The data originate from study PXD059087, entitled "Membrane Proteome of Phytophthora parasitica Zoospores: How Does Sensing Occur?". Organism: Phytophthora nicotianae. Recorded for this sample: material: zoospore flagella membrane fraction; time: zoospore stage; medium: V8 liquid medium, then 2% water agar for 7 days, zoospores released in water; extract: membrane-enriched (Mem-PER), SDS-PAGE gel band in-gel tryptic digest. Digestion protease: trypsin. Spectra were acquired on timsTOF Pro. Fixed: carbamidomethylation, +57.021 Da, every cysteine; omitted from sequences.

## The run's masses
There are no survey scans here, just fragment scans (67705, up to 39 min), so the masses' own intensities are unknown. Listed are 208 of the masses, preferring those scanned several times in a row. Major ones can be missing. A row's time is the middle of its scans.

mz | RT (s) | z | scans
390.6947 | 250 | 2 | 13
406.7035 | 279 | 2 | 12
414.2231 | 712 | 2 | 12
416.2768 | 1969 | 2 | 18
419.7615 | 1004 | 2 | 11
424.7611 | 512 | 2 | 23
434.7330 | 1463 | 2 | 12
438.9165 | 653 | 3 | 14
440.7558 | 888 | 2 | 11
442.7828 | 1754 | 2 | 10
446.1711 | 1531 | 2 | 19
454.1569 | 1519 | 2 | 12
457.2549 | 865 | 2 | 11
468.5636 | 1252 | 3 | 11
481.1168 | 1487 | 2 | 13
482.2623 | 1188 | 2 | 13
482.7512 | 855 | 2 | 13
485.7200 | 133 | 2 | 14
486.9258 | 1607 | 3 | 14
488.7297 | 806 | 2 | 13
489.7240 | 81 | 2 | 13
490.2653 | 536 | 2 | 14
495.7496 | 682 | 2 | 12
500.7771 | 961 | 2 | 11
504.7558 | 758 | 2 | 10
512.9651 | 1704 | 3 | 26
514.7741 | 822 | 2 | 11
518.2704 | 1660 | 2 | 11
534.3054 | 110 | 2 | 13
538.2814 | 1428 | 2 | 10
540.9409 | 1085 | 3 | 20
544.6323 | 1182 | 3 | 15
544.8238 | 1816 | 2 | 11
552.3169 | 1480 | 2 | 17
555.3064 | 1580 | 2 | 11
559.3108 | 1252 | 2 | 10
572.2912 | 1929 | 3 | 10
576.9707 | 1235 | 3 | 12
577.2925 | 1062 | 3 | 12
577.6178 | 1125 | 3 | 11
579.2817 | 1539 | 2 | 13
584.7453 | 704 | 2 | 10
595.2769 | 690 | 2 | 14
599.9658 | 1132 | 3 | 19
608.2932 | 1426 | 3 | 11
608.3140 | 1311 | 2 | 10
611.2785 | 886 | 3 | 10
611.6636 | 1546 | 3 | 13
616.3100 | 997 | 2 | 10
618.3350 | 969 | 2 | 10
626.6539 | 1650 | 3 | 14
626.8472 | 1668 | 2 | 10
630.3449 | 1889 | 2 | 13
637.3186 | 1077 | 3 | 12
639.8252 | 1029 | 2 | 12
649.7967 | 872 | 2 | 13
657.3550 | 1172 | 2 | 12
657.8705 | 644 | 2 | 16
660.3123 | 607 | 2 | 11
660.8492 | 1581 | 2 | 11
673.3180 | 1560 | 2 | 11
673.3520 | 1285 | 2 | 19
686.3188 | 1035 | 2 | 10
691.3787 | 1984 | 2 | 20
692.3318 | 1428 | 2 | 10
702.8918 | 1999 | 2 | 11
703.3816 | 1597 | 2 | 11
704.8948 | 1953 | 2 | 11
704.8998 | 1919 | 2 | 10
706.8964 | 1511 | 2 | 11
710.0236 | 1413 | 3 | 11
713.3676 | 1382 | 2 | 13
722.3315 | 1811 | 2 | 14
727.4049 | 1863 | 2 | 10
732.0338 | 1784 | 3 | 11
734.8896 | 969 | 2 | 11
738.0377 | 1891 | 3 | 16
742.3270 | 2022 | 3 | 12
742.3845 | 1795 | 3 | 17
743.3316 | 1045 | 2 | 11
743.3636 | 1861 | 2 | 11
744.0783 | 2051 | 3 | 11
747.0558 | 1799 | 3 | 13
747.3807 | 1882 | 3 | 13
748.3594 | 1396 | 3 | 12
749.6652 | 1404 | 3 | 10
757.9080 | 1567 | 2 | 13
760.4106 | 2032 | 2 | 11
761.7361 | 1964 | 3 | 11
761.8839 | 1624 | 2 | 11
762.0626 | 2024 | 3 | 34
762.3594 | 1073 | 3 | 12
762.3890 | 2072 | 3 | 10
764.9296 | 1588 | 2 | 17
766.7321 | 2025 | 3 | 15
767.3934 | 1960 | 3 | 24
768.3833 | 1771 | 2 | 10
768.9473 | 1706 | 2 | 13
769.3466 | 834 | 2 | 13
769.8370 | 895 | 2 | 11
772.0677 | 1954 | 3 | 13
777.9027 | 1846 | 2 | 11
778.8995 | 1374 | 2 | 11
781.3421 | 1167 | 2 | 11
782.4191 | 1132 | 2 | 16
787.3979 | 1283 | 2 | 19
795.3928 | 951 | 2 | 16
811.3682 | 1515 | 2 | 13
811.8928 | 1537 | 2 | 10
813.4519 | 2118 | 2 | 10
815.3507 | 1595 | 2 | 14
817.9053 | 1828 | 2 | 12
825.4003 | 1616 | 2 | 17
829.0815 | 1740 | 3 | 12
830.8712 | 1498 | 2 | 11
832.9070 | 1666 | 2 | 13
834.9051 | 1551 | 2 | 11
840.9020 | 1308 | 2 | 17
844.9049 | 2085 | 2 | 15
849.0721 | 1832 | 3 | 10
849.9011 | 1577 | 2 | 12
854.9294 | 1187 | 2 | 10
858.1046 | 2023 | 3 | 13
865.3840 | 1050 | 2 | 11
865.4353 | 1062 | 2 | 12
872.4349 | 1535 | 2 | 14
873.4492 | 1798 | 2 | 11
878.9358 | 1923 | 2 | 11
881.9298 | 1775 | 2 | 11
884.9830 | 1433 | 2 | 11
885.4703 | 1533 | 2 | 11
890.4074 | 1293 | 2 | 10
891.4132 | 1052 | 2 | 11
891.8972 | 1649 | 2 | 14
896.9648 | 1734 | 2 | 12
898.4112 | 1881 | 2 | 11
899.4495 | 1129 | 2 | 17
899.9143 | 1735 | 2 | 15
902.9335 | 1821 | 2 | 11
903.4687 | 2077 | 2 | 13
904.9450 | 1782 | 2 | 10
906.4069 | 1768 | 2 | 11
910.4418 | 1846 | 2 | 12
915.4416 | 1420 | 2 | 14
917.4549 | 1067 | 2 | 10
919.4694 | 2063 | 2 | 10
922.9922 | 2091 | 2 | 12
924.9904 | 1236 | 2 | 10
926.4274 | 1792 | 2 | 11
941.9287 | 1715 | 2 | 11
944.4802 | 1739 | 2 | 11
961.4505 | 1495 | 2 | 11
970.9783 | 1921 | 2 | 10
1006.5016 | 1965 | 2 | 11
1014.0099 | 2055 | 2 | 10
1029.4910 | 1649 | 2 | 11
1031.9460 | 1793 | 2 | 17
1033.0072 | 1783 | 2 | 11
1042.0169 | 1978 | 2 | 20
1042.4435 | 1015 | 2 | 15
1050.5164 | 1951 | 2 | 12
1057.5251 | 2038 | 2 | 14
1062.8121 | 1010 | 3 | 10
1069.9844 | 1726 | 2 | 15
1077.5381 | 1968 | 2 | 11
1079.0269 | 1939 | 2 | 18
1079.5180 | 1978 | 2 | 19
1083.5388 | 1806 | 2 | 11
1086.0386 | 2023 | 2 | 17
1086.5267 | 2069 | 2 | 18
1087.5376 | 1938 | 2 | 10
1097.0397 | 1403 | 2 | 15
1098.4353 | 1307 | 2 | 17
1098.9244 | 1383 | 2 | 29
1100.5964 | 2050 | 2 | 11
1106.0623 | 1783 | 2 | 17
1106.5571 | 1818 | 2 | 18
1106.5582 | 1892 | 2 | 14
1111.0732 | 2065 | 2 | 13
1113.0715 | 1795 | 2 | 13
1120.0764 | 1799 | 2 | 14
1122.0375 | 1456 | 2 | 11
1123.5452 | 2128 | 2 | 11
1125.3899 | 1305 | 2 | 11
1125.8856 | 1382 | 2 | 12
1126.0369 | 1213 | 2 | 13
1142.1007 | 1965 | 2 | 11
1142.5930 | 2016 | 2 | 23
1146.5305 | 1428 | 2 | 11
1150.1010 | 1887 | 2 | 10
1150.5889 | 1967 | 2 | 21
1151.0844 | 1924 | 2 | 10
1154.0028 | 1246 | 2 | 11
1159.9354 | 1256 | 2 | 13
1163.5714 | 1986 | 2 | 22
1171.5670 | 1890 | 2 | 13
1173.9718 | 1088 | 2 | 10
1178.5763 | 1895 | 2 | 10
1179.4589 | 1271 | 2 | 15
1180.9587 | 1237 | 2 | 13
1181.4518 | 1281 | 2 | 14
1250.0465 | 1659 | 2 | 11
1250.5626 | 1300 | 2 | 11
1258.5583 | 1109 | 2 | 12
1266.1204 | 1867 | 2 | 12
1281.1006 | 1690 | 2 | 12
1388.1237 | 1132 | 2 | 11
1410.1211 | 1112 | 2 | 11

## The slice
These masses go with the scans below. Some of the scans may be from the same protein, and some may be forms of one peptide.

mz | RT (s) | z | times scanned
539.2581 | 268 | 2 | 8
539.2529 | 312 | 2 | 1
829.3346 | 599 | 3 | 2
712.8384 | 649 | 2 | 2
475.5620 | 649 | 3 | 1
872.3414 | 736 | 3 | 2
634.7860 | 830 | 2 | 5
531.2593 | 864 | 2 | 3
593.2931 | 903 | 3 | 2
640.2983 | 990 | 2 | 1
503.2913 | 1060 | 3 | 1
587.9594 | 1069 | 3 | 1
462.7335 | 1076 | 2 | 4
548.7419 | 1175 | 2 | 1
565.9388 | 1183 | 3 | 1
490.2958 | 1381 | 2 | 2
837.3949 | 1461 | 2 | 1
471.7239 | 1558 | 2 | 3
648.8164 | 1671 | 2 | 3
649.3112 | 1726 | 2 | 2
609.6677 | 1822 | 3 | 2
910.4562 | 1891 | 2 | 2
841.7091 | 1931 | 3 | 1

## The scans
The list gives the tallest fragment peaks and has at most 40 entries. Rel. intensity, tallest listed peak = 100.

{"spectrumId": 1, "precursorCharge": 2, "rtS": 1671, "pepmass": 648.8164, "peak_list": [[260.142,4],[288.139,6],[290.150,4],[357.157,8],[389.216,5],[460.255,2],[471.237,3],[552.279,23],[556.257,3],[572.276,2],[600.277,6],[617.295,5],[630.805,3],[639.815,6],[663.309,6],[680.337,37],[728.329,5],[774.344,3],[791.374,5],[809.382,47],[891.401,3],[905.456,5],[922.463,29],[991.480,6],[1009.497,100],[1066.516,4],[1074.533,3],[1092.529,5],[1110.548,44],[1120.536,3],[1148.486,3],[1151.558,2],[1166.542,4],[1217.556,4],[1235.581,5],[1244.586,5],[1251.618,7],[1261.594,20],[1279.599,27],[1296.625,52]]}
Plausible peptides:
1. WTSLEQYVDR | near certain
Marked peaks: 260.142 (a2); 288.139 (b2); 290.150 (y2); 357.157 (b3-H2O); 389.216 (y3); 552.279 (y4); 617.295 (b5); 639.815 (parent-H2O²⁺); 663.309 (y5-NH3); 680.337 (y5); 728.329 (b6-NH3); 791.374 (y6-H2O); 809.382 (y6); 922.463 (y7); 991.480 (y8-H2O); 1009.497 (y8); 1092.529 (y9-H2O); 1110.548 (y9); 1296.625 (parent)

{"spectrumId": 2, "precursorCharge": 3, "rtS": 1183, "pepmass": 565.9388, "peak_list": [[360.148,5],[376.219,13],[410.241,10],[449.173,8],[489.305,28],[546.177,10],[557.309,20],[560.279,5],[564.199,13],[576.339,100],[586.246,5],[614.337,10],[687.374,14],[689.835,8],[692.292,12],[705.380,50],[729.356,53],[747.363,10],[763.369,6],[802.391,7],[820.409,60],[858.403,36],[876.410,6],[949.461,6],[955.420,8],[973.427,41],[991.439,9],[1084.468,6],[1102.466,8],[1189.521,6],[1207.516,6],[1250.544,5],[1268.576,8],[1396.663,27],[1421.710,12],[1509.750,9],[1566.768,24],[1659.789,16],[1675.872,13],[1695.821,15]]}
Plausible peptides:
1. EGIKFGDEDESLTQK | near certain
Marked peaks: 376.219 (y3); 410.241 (b4-H2O); 489.305 (y4); 557.309 (b5-H2O); 576.339 (y5); 614.337 (b6-H2O); 687.374 (y6-H2O); 689.835 (y12-H2O²⁺); 705.380 (y6); 729.356 (b7-H2O); 747.363 (b7); 802.391 (y7-H2O); 820.409 (y7); 858.403 (b8-H2O); 876.410 (b8); 973.427 (b9-H2O); 991.439 (b9); 1102.466 (b10-H2O); 1207.516 (b11); 1268.576 (y11); 1396.663 (y12); 1509.750 (y13); 1566.768 (y14); 1695.821 (parent)

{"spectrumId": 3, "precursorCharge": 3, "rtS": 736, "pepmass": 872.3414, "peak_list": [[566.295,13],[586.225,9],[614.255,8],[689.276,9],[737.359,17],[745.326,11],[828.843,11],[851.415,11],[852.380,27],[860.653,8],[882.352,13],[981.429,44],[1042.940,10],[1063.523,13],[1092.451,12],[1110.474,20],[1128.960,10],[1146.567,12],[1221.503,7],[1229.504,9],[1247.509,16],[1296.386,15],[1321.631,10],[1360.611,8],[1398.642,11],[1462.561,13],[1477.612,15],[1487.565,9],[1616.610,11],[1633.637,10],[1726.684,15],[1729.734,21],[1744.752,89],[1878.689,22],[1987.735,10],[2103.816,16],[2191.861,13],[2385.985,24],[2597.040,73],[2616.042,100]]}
Plausible peptides:
1. ETEGDAEKEEEEEEEDGNAAYNK | very likely
Marked peaks: 566.295 (y5); 737.359 (y7); 852.380 (y8); 981.429 (y9); 1092.451 (y10-H2O); 1110.474 (y10); 1221.503 (y11-H2O); 1487.565 (b13-H2O); 1616.610 (b14-H2O); 1878.689 (b16)

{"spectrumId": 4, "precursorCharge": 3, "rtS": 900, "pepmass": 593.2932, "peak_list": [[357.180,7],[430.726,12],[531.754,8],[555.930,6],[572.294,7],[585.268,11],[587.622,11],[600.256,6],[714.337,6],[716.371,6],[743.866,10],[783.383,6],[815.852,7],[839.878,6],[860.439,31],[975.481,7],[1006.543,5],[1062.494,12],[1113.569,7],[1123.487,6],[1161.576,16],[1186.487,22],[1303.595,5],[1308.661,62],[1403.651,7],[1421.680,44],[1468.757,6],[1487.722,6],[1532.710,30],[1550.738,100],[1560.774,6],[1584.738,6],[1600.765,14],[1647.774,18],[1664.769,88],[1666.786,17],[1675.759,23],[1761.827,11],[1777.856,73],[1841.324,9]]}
Plausible peptides:
1. LNELM(+15.99)VSDPEKEETK | near certain
Marked peaks: 357.180 (b3); 430.726 (y7²⁺); 531.754 (y9²⁺); 572.294 (y10-H2O²⁺); 587.622 (parent-NH3³⁺); 714.337 (internal-PEKEET); 716.371 (b6); 860.439 (y7); 975.481 (y8); 1062.494 (y9); 1161.576 (y10); 1421.680 (y12); 1532.710 (y13-H2O); 1550.738 (y13); 1647.774 (y14-NH3); 1664.769 (y14); 1777.856 (parent)

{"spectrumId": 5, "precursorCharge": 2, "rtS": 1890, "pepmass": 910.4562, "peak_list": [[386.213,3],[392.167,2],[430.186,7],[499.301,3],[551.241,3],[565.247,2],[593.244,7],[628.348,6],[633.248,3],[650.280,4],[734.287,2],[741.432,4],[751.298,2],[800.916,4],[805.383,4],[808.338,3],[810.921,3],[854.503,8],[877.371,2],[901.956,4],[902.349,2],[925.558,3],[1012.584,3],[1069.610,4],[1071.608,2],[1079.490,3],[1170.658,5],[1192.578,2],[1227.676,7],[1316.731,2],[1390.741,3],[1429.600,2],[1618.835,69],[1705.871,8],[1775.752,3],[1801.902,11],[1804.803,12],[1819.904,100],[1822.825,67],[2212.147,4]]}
Plausible peptides:
1. NSPMYGTGSAILELNPR | near certain
Marked peaks: 386.213 (y3); 392.167 (internal-PMY); 499.301 (y4); 565.247 (a5); 593.244 (b5); 628.348 (y5); 734.287 (b7-NH3); 741.432 (y6); 800.916 (y15-H2O²⁺); 808.338 (b8); 901.956 (parent-NH3²⁺); 925.558 (y8); 1012.584 (y9); 1069.610 (y10); 1079.490 (b11); 1170.658 (y11); 1192.578 (b12); 1227.676 (y12); 1390.741 (y13); 1618.835 (y15); 1705.871 (y16); 1819.904 (parent)

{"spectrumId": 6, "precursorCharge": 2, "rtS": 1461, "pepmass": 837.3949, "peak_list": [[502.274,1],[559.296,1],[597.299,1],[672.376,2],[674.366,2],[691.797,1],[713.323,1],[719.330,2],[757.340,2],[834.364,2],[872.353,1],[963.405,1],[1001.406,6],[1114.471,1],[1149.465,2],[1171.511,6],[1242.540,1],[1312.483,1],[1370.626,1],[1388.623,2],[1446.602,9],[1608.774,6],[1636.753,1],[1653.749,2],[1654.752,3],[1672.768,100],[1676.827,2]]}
Plausible peptides: no reliable match

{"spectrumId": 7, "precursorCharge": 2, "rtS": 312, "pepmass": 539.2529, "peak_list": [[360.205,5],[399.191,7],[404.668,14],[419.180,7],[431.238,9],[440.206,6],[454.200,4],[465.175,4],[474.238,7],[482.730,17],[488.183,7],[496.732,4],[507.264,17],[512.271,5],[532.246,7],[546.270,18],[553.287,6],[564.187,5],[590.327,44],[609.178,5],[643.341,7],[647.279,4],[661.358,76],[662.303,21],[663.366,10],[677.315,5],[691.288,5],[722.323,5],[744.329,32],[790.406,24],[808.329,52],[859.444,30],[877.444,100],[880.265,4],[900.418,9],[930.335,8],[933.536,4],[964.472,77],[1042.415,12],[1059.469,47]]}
Plausible peptides:
1. LGVM(+15.99)DDAANR | near certain
Marked peaks: 360.205 (y3); 404.668 (y7²⁺); 431.238 (y4); 454.200 (y8²⁺); 532.246 (b5); 546.270 (y5); 647.279 (b6); 744.329 (y7-CH4SO); 808.329 (y7); 900.418 (y9-CH4SO)

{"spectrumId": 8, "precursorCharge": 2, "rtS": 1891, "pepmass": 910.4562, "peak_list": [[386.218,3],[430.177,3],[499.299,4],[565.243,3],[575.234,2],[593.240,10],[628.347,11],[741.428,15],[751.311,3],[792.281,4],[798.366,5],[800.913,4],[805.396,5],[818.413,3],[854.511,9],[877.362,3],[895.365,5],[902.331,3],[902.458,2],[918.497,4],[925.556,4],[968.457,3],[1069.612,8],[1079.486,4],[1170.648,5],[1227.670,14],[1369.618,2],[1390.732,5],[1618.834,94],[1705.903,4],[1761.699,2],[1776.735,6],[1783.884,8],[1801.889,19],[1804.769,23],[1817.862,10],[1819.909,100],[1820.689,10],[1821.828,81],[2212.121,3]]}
Same precursor as scan 5 and at about the same time. The peaks in common include that scan's y5, y6, y8, y10, y11, y12, y13 and y15.
Plausible peptides:
1. NSPMYGTGSAILELNPR | near certain
Marked peaks: 386.218 (y3); 430.177 (b4); 499.299 (y4); 565.243 (a5); 575.234 (b5-H2O); 593.240 (b5); 628.347 (y5); 741.428 (y6); 751.311 (b7); 800.913 (y15-H2O²⁺); 854.511 (y7); 877.362 (b9-H2O); 895.365 (b9); 925.556 (y8); 1069.612 (y10); 1079.486 (b11); 1170.648 (y11); 1227.670 (y12); 1390.732 (y13); 1618.834 (y15); 1819.909 (parent)

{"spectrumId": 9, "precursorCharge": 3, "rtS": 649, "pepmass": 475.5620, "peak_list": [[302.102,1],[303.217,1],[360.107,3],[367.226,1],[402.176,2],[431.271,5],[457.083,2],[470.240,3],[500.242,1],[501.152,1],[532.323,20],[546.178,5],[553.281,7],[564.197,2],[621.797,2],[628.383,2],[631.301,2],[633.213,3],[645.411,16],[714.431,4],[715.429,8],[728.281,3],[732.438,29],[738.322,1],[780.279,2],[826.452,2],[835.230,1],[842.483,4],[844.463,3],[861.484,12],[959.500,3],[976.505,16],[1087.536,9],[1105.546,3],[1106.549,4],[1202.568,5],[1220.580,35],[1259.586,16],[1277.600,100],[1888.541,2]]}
Plausible peptides:
1. FGDEDESLTQKR | near certain
Marked peaks: 302.102 (internal-GDE); 303.217 (y2); 360.107 (internal-DED); 431.271 (y3); 532.323 (y4); 546.178 (b5-H2O); 553.281 (y9²⁺); 564.197 (b5); 628.383 (y5-NH3); 645.411 (y5); 714.431 (y6-H2O); 732.438 (y6); 780.279 (b7); 844.463 (y7-NH3); 861.484 (y7); 959.500 (y8-NH3); 976.505 (y8); 1087.536 (y9-H2O); 1105.546 (y9); 1106.549 (y9 13C); 1202.568 (y10-H2O); 1220.580 (y10); 1259.586 (y11-H2O); 1277.600 (y11)

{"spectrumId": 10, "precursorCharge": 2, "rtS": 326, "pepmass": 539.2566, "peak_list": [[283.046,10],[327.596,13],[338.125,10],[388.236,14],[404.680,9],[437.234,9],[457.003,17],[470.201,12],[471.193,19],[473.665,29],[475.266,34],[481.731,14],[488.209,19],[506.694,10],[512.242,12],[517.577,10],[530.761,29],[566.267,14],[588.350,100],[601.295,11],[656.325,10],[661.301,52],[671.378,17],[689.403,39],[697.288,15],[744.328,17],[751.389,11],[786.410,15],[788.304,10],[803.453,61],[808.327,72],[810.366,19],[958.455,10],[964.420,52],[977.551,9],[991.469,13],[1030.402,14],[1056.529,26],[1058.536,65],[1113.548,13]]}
Plausible peptides:
1. LGVM(+15.99)DDAANR | very likely
Marked peaks: 661.301 (y6); 744.328 (y7-CH4SO); 808.327 (y7); 964.420 (y9)
Looks chimeric with: SGQNTLSVGGR/2 at m/z 538.28, with 475.266 (y5); 488.209 (b5); 588.350 (y6); 601.295 (b6)

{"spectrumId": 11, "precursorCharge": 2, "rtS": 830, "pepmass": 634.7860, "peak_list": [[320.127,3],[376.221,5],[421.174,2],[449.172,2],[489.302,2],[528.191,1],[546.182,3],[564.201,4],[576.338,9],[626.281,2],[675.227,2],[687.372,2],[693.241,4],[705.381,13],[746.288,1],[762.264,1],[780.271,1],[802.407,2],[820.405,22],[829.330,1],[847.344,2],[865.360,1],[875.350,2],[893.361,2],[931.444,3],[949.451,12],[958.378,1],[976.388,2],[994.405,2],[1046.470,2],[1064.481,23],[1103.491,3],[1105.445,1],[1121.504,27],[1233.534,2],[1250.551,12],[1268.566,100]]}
Relative to scan 9, the neutral mass is about 156.11 Da lighter. Shared peaks include scan 9's b5 and b7. Moved by the same mass: scan 9's y4 to 376.221 (y3 here), y5 to 489.302 (y4 here), y6 to 576.338 (y5 here), y7 to 705.381 (y6 here), y8 to 820.405 (y7 here).
Plausible peptides:
1. FGDEDESLTQK | near certain
Marked peaks: 320.127 (b3); 376.221 (y3); 421.174 (a4); 449.172 (b4); 489.302 (y4); 546.182 (b5-H2O); 564.201 (b5); 576.338 (y5); 626.281 (parent-NH3²⁺); 675.227 (b6-H2O); 687.372 (y6-H2O); 693.241 (b6); 705.381 (y6); 762.264 (b7-H2O); 780.271 (b7); 802.407 (y7-H2O); 820.405 (y7); 865.360 (a8); 875.350 (b8-H2O); 893.361 (b8); 931.444 (y8-H2O); 949.451 (y8); 976.388 (b9-H2O); 994.405 (b9); 1046.470 (y9-H2O); 1064.481 (y9); 1103.491 (y10-H2O); 1105.445 (b10-NH3); 1121.504 (y10); 1268.566 (parent)

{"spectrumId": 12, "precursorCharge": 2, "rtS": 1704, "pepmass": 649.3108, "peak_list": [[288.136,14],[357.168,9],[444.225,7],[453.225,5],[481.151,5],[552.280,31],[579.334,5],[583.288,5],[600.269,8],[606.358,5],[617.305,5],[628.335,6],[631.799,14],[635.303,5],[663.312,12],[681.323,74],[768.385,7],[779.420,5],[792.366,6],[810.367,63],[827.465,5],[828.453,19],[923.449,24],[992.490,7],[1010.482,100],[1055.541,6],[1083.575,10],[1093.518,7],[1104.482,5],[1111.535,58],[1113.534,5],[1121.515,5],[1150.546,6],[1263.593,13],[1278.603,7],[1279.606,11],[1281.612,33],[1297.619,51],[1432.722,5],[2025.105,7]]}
Relative to scan 1, the neutral mass is about 0.99 Da heavier. Recurring here: scan 1's b2 and y4. Moved by the same mass: that scan's y5 to 681.323, y6 to 810.367, y7 to 923.449, y8 to 1010.482, y9 to 1111.535.
Plausible peptides:
1. WTSLEQ(+0.98)YVDR | near certain
Marked peaks: 288.136 (b2); 453.225 (y7-H2O²⁺); 552.280 (y4); 663.312 (y5-H2O); 681.323 (y5); 810.367 (y6); 923.449 (y7); 1010.482 (y8); 1093.518 (y9-H2O); 1111.535 (y9); 1297.619 (parent)

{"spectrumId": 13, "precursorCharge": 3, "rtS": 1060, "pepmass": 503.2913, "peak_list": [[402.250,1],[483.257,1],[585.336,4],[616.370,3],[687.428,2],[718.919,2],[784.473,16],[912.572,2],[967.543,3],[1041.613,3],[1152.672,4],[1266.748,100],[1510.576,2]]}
Plausible peptides:
1. AGIPQEKPALTINR | near certain
Marked peaks: 402.250 (y3); 483.257 (internal-PQEK); 585.336 (y10²⁺); 616.370 (y5); 687.428 (y6); 718.919 (y13²⁺); 784.473 (y7); 912.572 (y8); 1041.613 (y9); 1266.748 (y11)

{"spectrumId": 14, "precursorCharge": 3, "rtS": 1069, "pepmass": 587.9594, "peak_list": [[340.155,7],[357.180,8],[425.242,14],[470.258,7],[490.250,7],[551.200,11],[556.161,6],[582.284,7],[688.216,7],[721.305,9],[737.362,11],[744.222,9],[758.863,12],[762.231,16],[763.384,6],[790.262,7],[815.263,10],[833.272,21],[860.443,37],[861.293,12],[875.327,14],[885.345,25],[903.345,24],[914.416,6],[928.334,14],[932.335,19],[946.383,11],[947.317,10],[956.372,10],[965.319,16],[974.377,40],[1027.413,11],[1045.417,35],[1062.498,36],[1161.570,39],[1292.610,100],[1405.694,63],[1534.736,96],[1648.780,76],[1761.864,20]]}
Against scan 4, this peptide measures about 16.00 Da lighter. Recurring here: scan 4's b3, y7, y9 and y10. Shifted by that mass: scan 4's y12 to 1405.694, y13 to 1534.736, y14 to 1648.780.
Plausible peptides:
1. LNELMVSDPEKEETK | near certain
Marked peaks: 340.155 (b3-NH3); 357.180 (b3); 470.258 (b4); 582.284 (parent-NH3³⁺); 758.863 (y13-H2O²⁺); 763.384 (y6); 860.443 (y7); 1062.498 (y9); 1161.570 (y10); 1292.610 (y11); 1405.694 (y12); 1534.736 (y13); 1648.780 (y14); 1761.864 (parent)

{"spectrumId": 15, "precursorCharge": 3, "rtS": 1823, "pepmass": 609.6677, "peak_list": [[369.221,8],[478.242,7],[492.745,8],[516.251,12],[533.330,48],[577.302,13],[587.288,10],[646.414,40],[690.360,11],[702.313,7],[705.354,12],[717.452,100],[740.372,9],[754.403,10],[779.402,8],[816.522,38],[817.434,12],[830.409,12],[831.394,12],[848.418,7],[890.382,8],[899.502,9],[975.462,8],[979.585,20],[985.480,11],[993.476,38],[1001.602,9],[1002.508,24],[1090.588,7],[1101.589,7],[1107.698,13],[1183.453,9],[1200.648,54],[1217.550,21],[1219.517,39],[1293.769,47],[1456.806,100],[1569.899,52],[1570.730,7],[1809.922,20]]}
Plausible peptides:
1. EQLYADKYVALTTALK | near certain
Marked peaks: 516.251 (b4-H2O); 533.330 (y5); 587.288 (b5-H2O); 646.414 (y6); 702.313 (b6-H2O); 717.452 (y7); 740.372 (b13-NH3²⁺); 816.522 (y8); 830.409 (b7-H2O); 831.394 (b7-NH3); 848.418 (b7); 979.585 (y9); 993.476 (b8-H2O); 1456.806 (y13); 1569.899 (y14)

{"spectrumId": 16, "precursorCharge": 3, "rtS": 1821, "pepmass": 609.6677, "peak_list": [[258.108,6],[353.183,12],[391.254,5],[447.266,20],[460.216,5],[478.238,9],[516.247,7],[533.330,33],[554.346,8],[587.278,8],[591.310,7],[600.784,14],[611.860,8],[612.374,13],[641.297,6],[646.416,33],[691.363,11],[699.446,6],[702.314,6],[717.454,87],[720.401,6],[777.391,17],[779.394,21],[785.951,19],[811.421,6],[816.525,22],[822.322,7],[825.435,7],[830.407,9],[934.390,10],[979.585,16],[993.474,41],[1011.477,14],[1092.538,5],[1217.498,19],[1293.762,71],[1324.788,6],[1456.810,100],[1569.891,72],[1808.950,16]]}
Same precursor as scan 15 and at about the same time. Recurring here: scan 15's y5, y6, y7, y8, y9, y13 and y14.
Plausible peptides:
1. EQLYADKYVALTTALK | near certain
Marked peaks: 258.108 (b2); 353.183 (b3-H2O); 516.247 (b4-H2O); 533.330 (y5); 554.346 (y10²⁺); 587.278 (b5-H2O); 611.860 (y11²⁺); 646.416 (y6); 699.446 (y7-H2O); 702.314 (b6-H2O); 717.454 (y7); 720.401 (y13-NH3²⁺); 816.525 (y8); 830.407 (b7-H2O); 979.585 (y9); 993.474 (b8-H2O); 1011.477 (b8); 1092.538 (b9-H2O); 1293.762 (y12); 1456.810 (y13); 1569.891 (y14)

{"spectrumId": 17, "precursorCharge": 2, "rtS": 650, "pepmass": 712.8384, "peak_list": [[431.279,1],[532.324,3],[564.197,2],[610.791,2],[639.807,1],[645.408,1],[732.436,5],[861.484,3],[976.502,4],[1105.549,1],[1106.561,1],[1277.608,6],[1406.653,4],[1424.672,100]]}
The same neutral mass as scan 9, at another charge and at about the same time. Recurring here: that scan's y3, y4, y5, y6, y7, y8, y9 and y11.
Plausible peptides:
1. FGDEDESLTQKR | near certain
Marked peaks: 431.279 (y3); 532.324 (y4); 564.197 (b5); 610.791 (y10²⁺); 645.408 (y5); 732.436 (y6); 861.484 (y7); 976.502 (y8); 1105.549 (y9); 1106.561 (y9 13C); 1277.608 (y11); 1424.672 (parent)

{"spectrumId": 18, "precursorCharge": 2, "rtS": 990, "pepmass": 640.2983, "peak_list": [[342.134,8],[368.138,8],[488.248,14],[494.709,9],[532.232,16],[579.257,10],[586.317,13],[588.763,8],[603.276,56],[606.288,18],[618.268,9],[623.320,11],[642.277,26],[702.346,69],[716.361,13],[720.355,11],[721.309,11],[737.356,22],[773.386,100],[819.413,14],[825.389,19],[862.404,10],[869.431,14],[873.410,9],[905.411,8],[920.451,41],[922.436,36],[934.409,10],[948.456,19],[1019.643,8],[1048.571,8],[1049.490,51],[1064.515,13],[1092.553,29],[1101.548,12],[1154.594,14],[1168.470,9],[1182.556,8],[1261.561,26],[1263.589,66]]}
Plausible peptides:
1. TEEFAVDESPR | near certain
Marked peaks: 342.134 (b3-H2O); 488.248 (y4); 603.276 (y5); 702.346 (y6); 773.386 (y7); 920.451 (y8); 1049.490 (y9)

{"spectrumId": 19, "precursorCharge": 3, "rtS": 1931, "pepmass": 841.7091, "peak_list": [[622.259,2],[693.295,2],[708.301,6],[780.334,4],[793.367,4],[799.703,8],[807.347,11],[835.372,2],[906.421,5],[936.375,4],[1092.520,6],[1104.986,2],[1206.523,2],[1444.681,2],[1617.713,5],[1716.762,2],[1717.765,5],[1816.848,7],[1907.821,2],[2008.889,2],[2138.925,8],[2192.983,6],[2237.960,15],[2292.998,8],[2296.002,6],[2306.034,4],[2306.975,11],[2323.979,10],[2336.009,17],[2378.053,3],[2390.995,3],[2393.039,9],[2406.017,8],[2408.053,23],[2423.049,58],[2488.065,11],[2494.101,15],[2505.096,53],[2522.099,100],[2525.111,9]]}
Plausible peptides:
1. MKDWQDSIYYIAAENADACEK as its M+2 isotope | toss-up
Marked peaks: 622.259 (y5); 693.295 (y6); 793.367 (b13²⁺); 807.347 (y14-NH3²⁺); 835.372 (parent-NH3³⁺); 936.375 (y8); 1717.765 (y15)

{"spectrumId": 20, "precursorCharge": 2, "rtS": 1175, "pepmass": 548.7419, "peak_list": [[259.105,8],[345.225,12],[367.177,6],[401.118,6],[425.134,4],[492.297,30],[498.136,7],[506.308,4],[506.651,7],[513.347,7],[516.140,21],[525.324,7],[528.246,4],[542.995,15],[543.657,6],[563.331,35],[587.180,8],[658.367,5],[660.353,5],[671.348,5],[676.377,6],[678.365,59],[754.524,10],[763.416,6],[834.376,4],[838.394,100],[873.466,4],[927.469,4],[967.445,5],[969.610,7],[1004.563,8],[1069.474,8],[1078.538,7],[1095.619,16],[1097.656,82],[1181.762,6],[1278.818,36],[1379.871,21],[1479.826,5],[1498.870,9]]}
Plausible peptides:
1. EECDAFGLR | near certain
Marked peaks: 345.225 (y3); 401.118 (b3-H2O); 492.297 (y4); 516.140 (b4-H2O); 563.331 (y5); 587.180 (b5-H2O); 660.353 (y6-H2O); 678.365 (y6); 838.394 (y7); 967.445 (y8)

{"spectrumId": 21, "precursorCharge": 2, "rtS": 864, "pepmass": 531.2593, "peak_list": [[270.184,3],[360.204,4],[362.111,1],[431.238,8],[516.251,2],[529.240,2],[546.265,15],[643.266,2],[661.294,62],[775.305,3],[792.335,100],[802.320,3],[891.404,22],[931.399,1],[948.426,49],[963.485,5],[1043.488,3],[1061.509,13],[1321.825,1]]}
Against scan 7, this peptide measures about 15.99 Da lighter. The peaks in common include scan 7's y3, y4 and y5. Moved by the same mass: scan 7's b5 to 516.251, y7 to 792.335.
Plausible peptides:
1. LGVMDDAANR | near certain
Marked peaks: 270.184 (b3); 360.204 (y3); 431.238 (y4); 516.251 (b5); 529.240 (y5-NH3); 546.265 (y5); 661.294 (y6); 775.305 (y7-NH3); 792.335 (y7); 891.404 (y8); 931.399 (y9-NH3); 948.426 (y9); 1061.509 (parent)

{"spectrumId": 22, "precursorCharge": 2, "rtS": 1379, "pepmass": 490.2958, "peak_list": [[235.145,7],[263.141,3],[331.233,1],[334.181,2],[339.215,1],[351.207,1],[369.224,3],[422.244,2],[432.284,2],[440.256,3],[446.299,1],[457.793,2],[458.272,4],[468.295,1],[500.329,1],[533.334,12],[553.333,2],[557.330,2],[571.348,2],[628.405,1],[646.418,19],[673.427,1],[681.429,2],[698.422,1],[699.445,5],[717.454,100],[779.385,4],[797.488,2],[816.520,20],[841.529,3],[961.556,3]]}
Relative to scan 15, this peptide measures about 847.40 Da lighter. Recurring here: that scan's y5, y6, y7 and y8.
Plausible peptides:
1. YVALTTALK | near certain
Marked peaks: 235.145 (a2); 263.141 (b2); 331.233 (y3); 334.181 (b3); 432.284 (y4); 533.334 (y5); 628.405 (y6-H2O); 646.418 (y6); 699.445 (y7-H2O); 717.454 (y7); 816.520 (y8)

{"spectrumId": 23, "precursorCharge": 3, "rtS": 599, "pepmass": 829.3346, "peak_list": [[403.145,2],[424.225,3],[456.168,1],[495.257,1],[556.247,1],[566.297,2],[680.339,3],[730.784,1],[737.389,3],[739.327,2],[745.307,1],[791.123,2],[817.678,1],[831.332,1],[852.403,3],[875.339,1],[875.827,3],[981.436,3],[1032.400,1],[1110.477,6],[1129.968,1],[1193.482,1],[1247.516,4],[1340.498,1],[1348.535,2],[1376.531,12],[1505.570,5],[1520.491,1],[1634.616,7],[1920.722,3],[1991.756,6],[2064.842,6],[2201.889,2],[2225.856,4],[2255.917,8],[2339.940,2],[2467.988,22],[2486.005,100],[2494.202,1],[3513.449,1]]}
Compared with scan 3, this peptide measures about 129.02 Da lighter. Recurring here: that scan's y5, y9 and y10.
Plausible peptides:
1. TEGDAEKEEEEEEEDGNAAYNK | near certain
Marked peaks: 403.145 (b4); 424.225 (y3); 456.168 (b5-H2O); 495.257 (y4); 566.297 (y5); 680.339 (y6); 875.339 (b15²⁺); 981.436 (y9); 1110.477 (y10); 1376.531 (b12); 1505.570 (b13); 1634.616 (b14); 1920.722 (b17); 1991.756 (b18); 2225.856 (b20); 2255.917 (y20); 2486.005 (parent)

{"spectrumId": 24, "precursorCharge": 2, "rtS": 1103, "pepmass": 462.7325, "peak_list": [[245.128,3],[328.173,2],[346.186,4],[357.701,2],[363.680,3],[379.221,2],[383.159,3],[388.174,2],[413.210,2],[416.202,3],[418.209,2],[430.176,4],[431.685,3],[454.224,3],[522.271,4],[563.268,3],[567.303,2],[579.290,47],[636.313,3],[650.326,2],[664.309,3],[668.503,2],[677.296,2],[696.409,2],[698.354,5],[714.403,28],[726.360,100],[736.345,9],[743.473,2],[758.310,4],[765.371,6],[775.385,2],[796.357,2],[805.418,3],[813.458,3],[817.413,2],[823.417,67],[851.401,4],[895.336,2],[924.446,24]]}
Plausible peptides:
1. TPFGNFGGK | near certain
Marked peaks: 245.128 (internal-PF); 363.680 (y7²⁺); 454.224 (parent-NH3²⁺); 522.271 (y5); 579.290 (y6); 636.313 (a6); 664.309 (b6); 726.360 (y7); 823.417 (y8)

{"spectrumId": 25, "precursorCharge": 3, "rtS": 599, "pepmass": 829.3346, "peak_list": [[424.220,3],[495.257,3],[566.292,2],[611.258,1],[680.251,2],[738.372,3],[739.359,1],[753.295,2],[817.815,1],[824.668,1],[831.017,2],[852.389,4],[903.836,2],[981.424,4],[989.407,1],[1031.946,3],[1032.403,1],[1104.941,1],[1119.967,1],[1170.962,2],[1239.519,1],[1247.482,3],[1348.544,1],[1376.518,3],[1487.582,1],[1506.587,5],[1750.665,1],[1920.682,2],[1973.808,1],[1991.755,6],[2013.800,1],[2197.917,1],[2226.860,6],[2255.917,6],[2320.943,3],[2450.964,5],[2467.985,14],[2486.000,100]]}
Same precursor as scan 23 and at about the same time. Recurring here: scan 23's b12, b17, b18, y3, y4, y5, y9 and y20.
Plausible peptides:
1. TEGDAEKEEEEEEEDGNAAYNK | very likely
Marked peaks: 424.220 (y3); 495.257 (y4); 566.292 (y5); 611.258 (y11-H2O²⁺); 680.251 (b12-NH3²⁺); 753.295 (b13²⁺); 817.815 (b14²⁺); 852.389 (y8); 903.836 (b16²⁺); 981.424 (y9); 989.407 (b9); 1239.519 (y11); 1247.482 (b11); 1348.544 (a12); 1376.518 (b12); 1487.582 (b13-H2O); 1920.682 (b17); 1991.755 (b18); 2255.917 (y20); 2486.000 (parent)

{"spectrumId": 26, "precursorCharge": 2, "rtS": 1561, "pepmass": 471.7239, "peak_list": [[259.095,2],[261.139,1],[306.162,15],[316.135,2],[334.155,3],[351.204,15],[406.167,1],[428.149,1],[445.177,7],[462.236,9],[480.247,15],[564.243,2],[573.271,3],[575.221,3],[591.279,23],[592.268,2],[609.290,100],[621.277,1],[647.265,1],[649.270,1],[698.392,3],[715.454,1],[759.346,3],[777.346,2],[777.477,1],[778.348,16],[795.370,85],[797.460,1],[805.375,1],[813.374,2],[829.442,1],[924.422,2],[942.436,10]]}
Plausible peptides:
1. FWEEFGK | near certain
Marked peaks: 259.095 (internal-EE); 306.162 (a2); 334.155 (b2); 351.204 (y3); 445.177 (internal-WEE); 462.236 (y4-H2O); 480.247 (y4); 591.279 (y5-H2O); 592.268 (y5-NH3); 609.290 (y5); 778.348 (y6-NH3); 795.370 (y6); 942.436 (parent)

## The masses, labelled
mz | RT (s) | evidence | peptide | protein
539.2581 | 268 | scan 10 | LGVM(+15.99)DDAANR | Endoplasmin (A0A0W8C7F1)
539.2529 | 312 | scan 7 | LGVM(+15.99)DDAANR | Endoplasmin (A0A0W8C7F1)
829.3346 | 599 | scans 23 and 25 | TEGDAEKEEEEEEEDGNAAYNK | Endoplasmin (A0A0W8C7F1)
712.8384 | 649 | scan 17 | FGDEDESLTQKR | Endoplasmin (A0A0W8C7F1)
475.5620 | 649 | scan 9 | FGDEDESLTQKR | Endoplasmin (A0A0W8C7F1)
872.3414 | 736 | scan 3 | ETEGDAEKEEEEEEEDGNAAYNK | Endoplasmin (A0A0W8C7F1)
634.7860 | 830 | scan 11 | FGDEDESLTQK | Endoplasmin (A0A0W8C7F1)
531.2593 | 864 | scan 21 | LGVMDDAANR | Endoplasmin (A0A0W8C7F1)
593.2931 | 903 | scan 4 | LNELM(+15.99)VSDPEKEETK | Endoplasmin (A0A0W8C7F1)
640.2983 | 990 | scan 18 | TEEFAVDESPR | 3-ketoacyl-CoA thiolase (W2I602)
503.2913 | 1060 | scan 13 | AGIPQEKPALTINR | 3-ketoacyl-CoA thiolase (W2I602)
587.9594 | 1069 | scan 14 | LNELMVSDPEKEETK | Endoplasmin (A0A0W8C7F1)
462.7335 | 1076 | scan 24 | TPFGNFGGK | 3-ketoacyl-CoA thiolase (W2I602)
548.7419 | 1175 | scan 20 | EECDAFGLR | 3-ketoacyl-CoA thiolase (W2I602)
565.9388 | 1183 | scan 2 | EGIKFGDEDESLTQK | Endoplasmin (A0A0W8C7F1)
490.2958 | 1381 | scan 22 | YVALTTALK | Endoplasmin (A0A0W8C7F1)
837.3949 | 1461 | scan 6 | unknown | -
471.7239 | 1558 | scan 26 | FWEEFGK | Endoplasmin (A0A0W8C7F1)
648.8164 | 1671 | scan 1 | WTSLEQYVDR | Endoplasmin (A0A0W8C7F1)
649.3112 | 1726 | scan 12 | WTSLEQ(+0.98)YVDR | Endoplasmin (A0A0W8C7F1)
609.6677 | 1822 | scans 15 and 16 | EQLYADKYVALTTALK | Endoplasmin (A0A0W8C7F1)
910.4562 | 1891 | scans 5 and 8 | NSPMYGTGSAILELNPR | Endoplasmin (A0A0W8C7F1)
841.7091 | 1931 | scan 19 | MKDWQDSIYYIAAENADACEK as its M+2 isotope (only a guess) | Endoplasmin (A0A0W8C7F1), if the peptide is right

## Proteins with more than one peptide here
- Scans 1, 2, 3, 4, 5, 7, 8, 9, 10, 11, 12, 14, 15, 16, 17, 21, 22, 23, 25 and 26: 12 peptides of Endoplasmin (AM587_10017650, A0A0W8C7F1). These scans cover residues 496-525, 529-538, 556-565, 629-660, 709-725 and 732-746 of its 835 residues. Scan 19 may belong here too.
- Scans 13, 18, 20 and 24: 4 peptides of 3-ketoacyl-CoA thiolase (L914_17168, W2I602). These scans cover residues 14-22, 76-89, 178-186 and 215-225 of its 397 residues.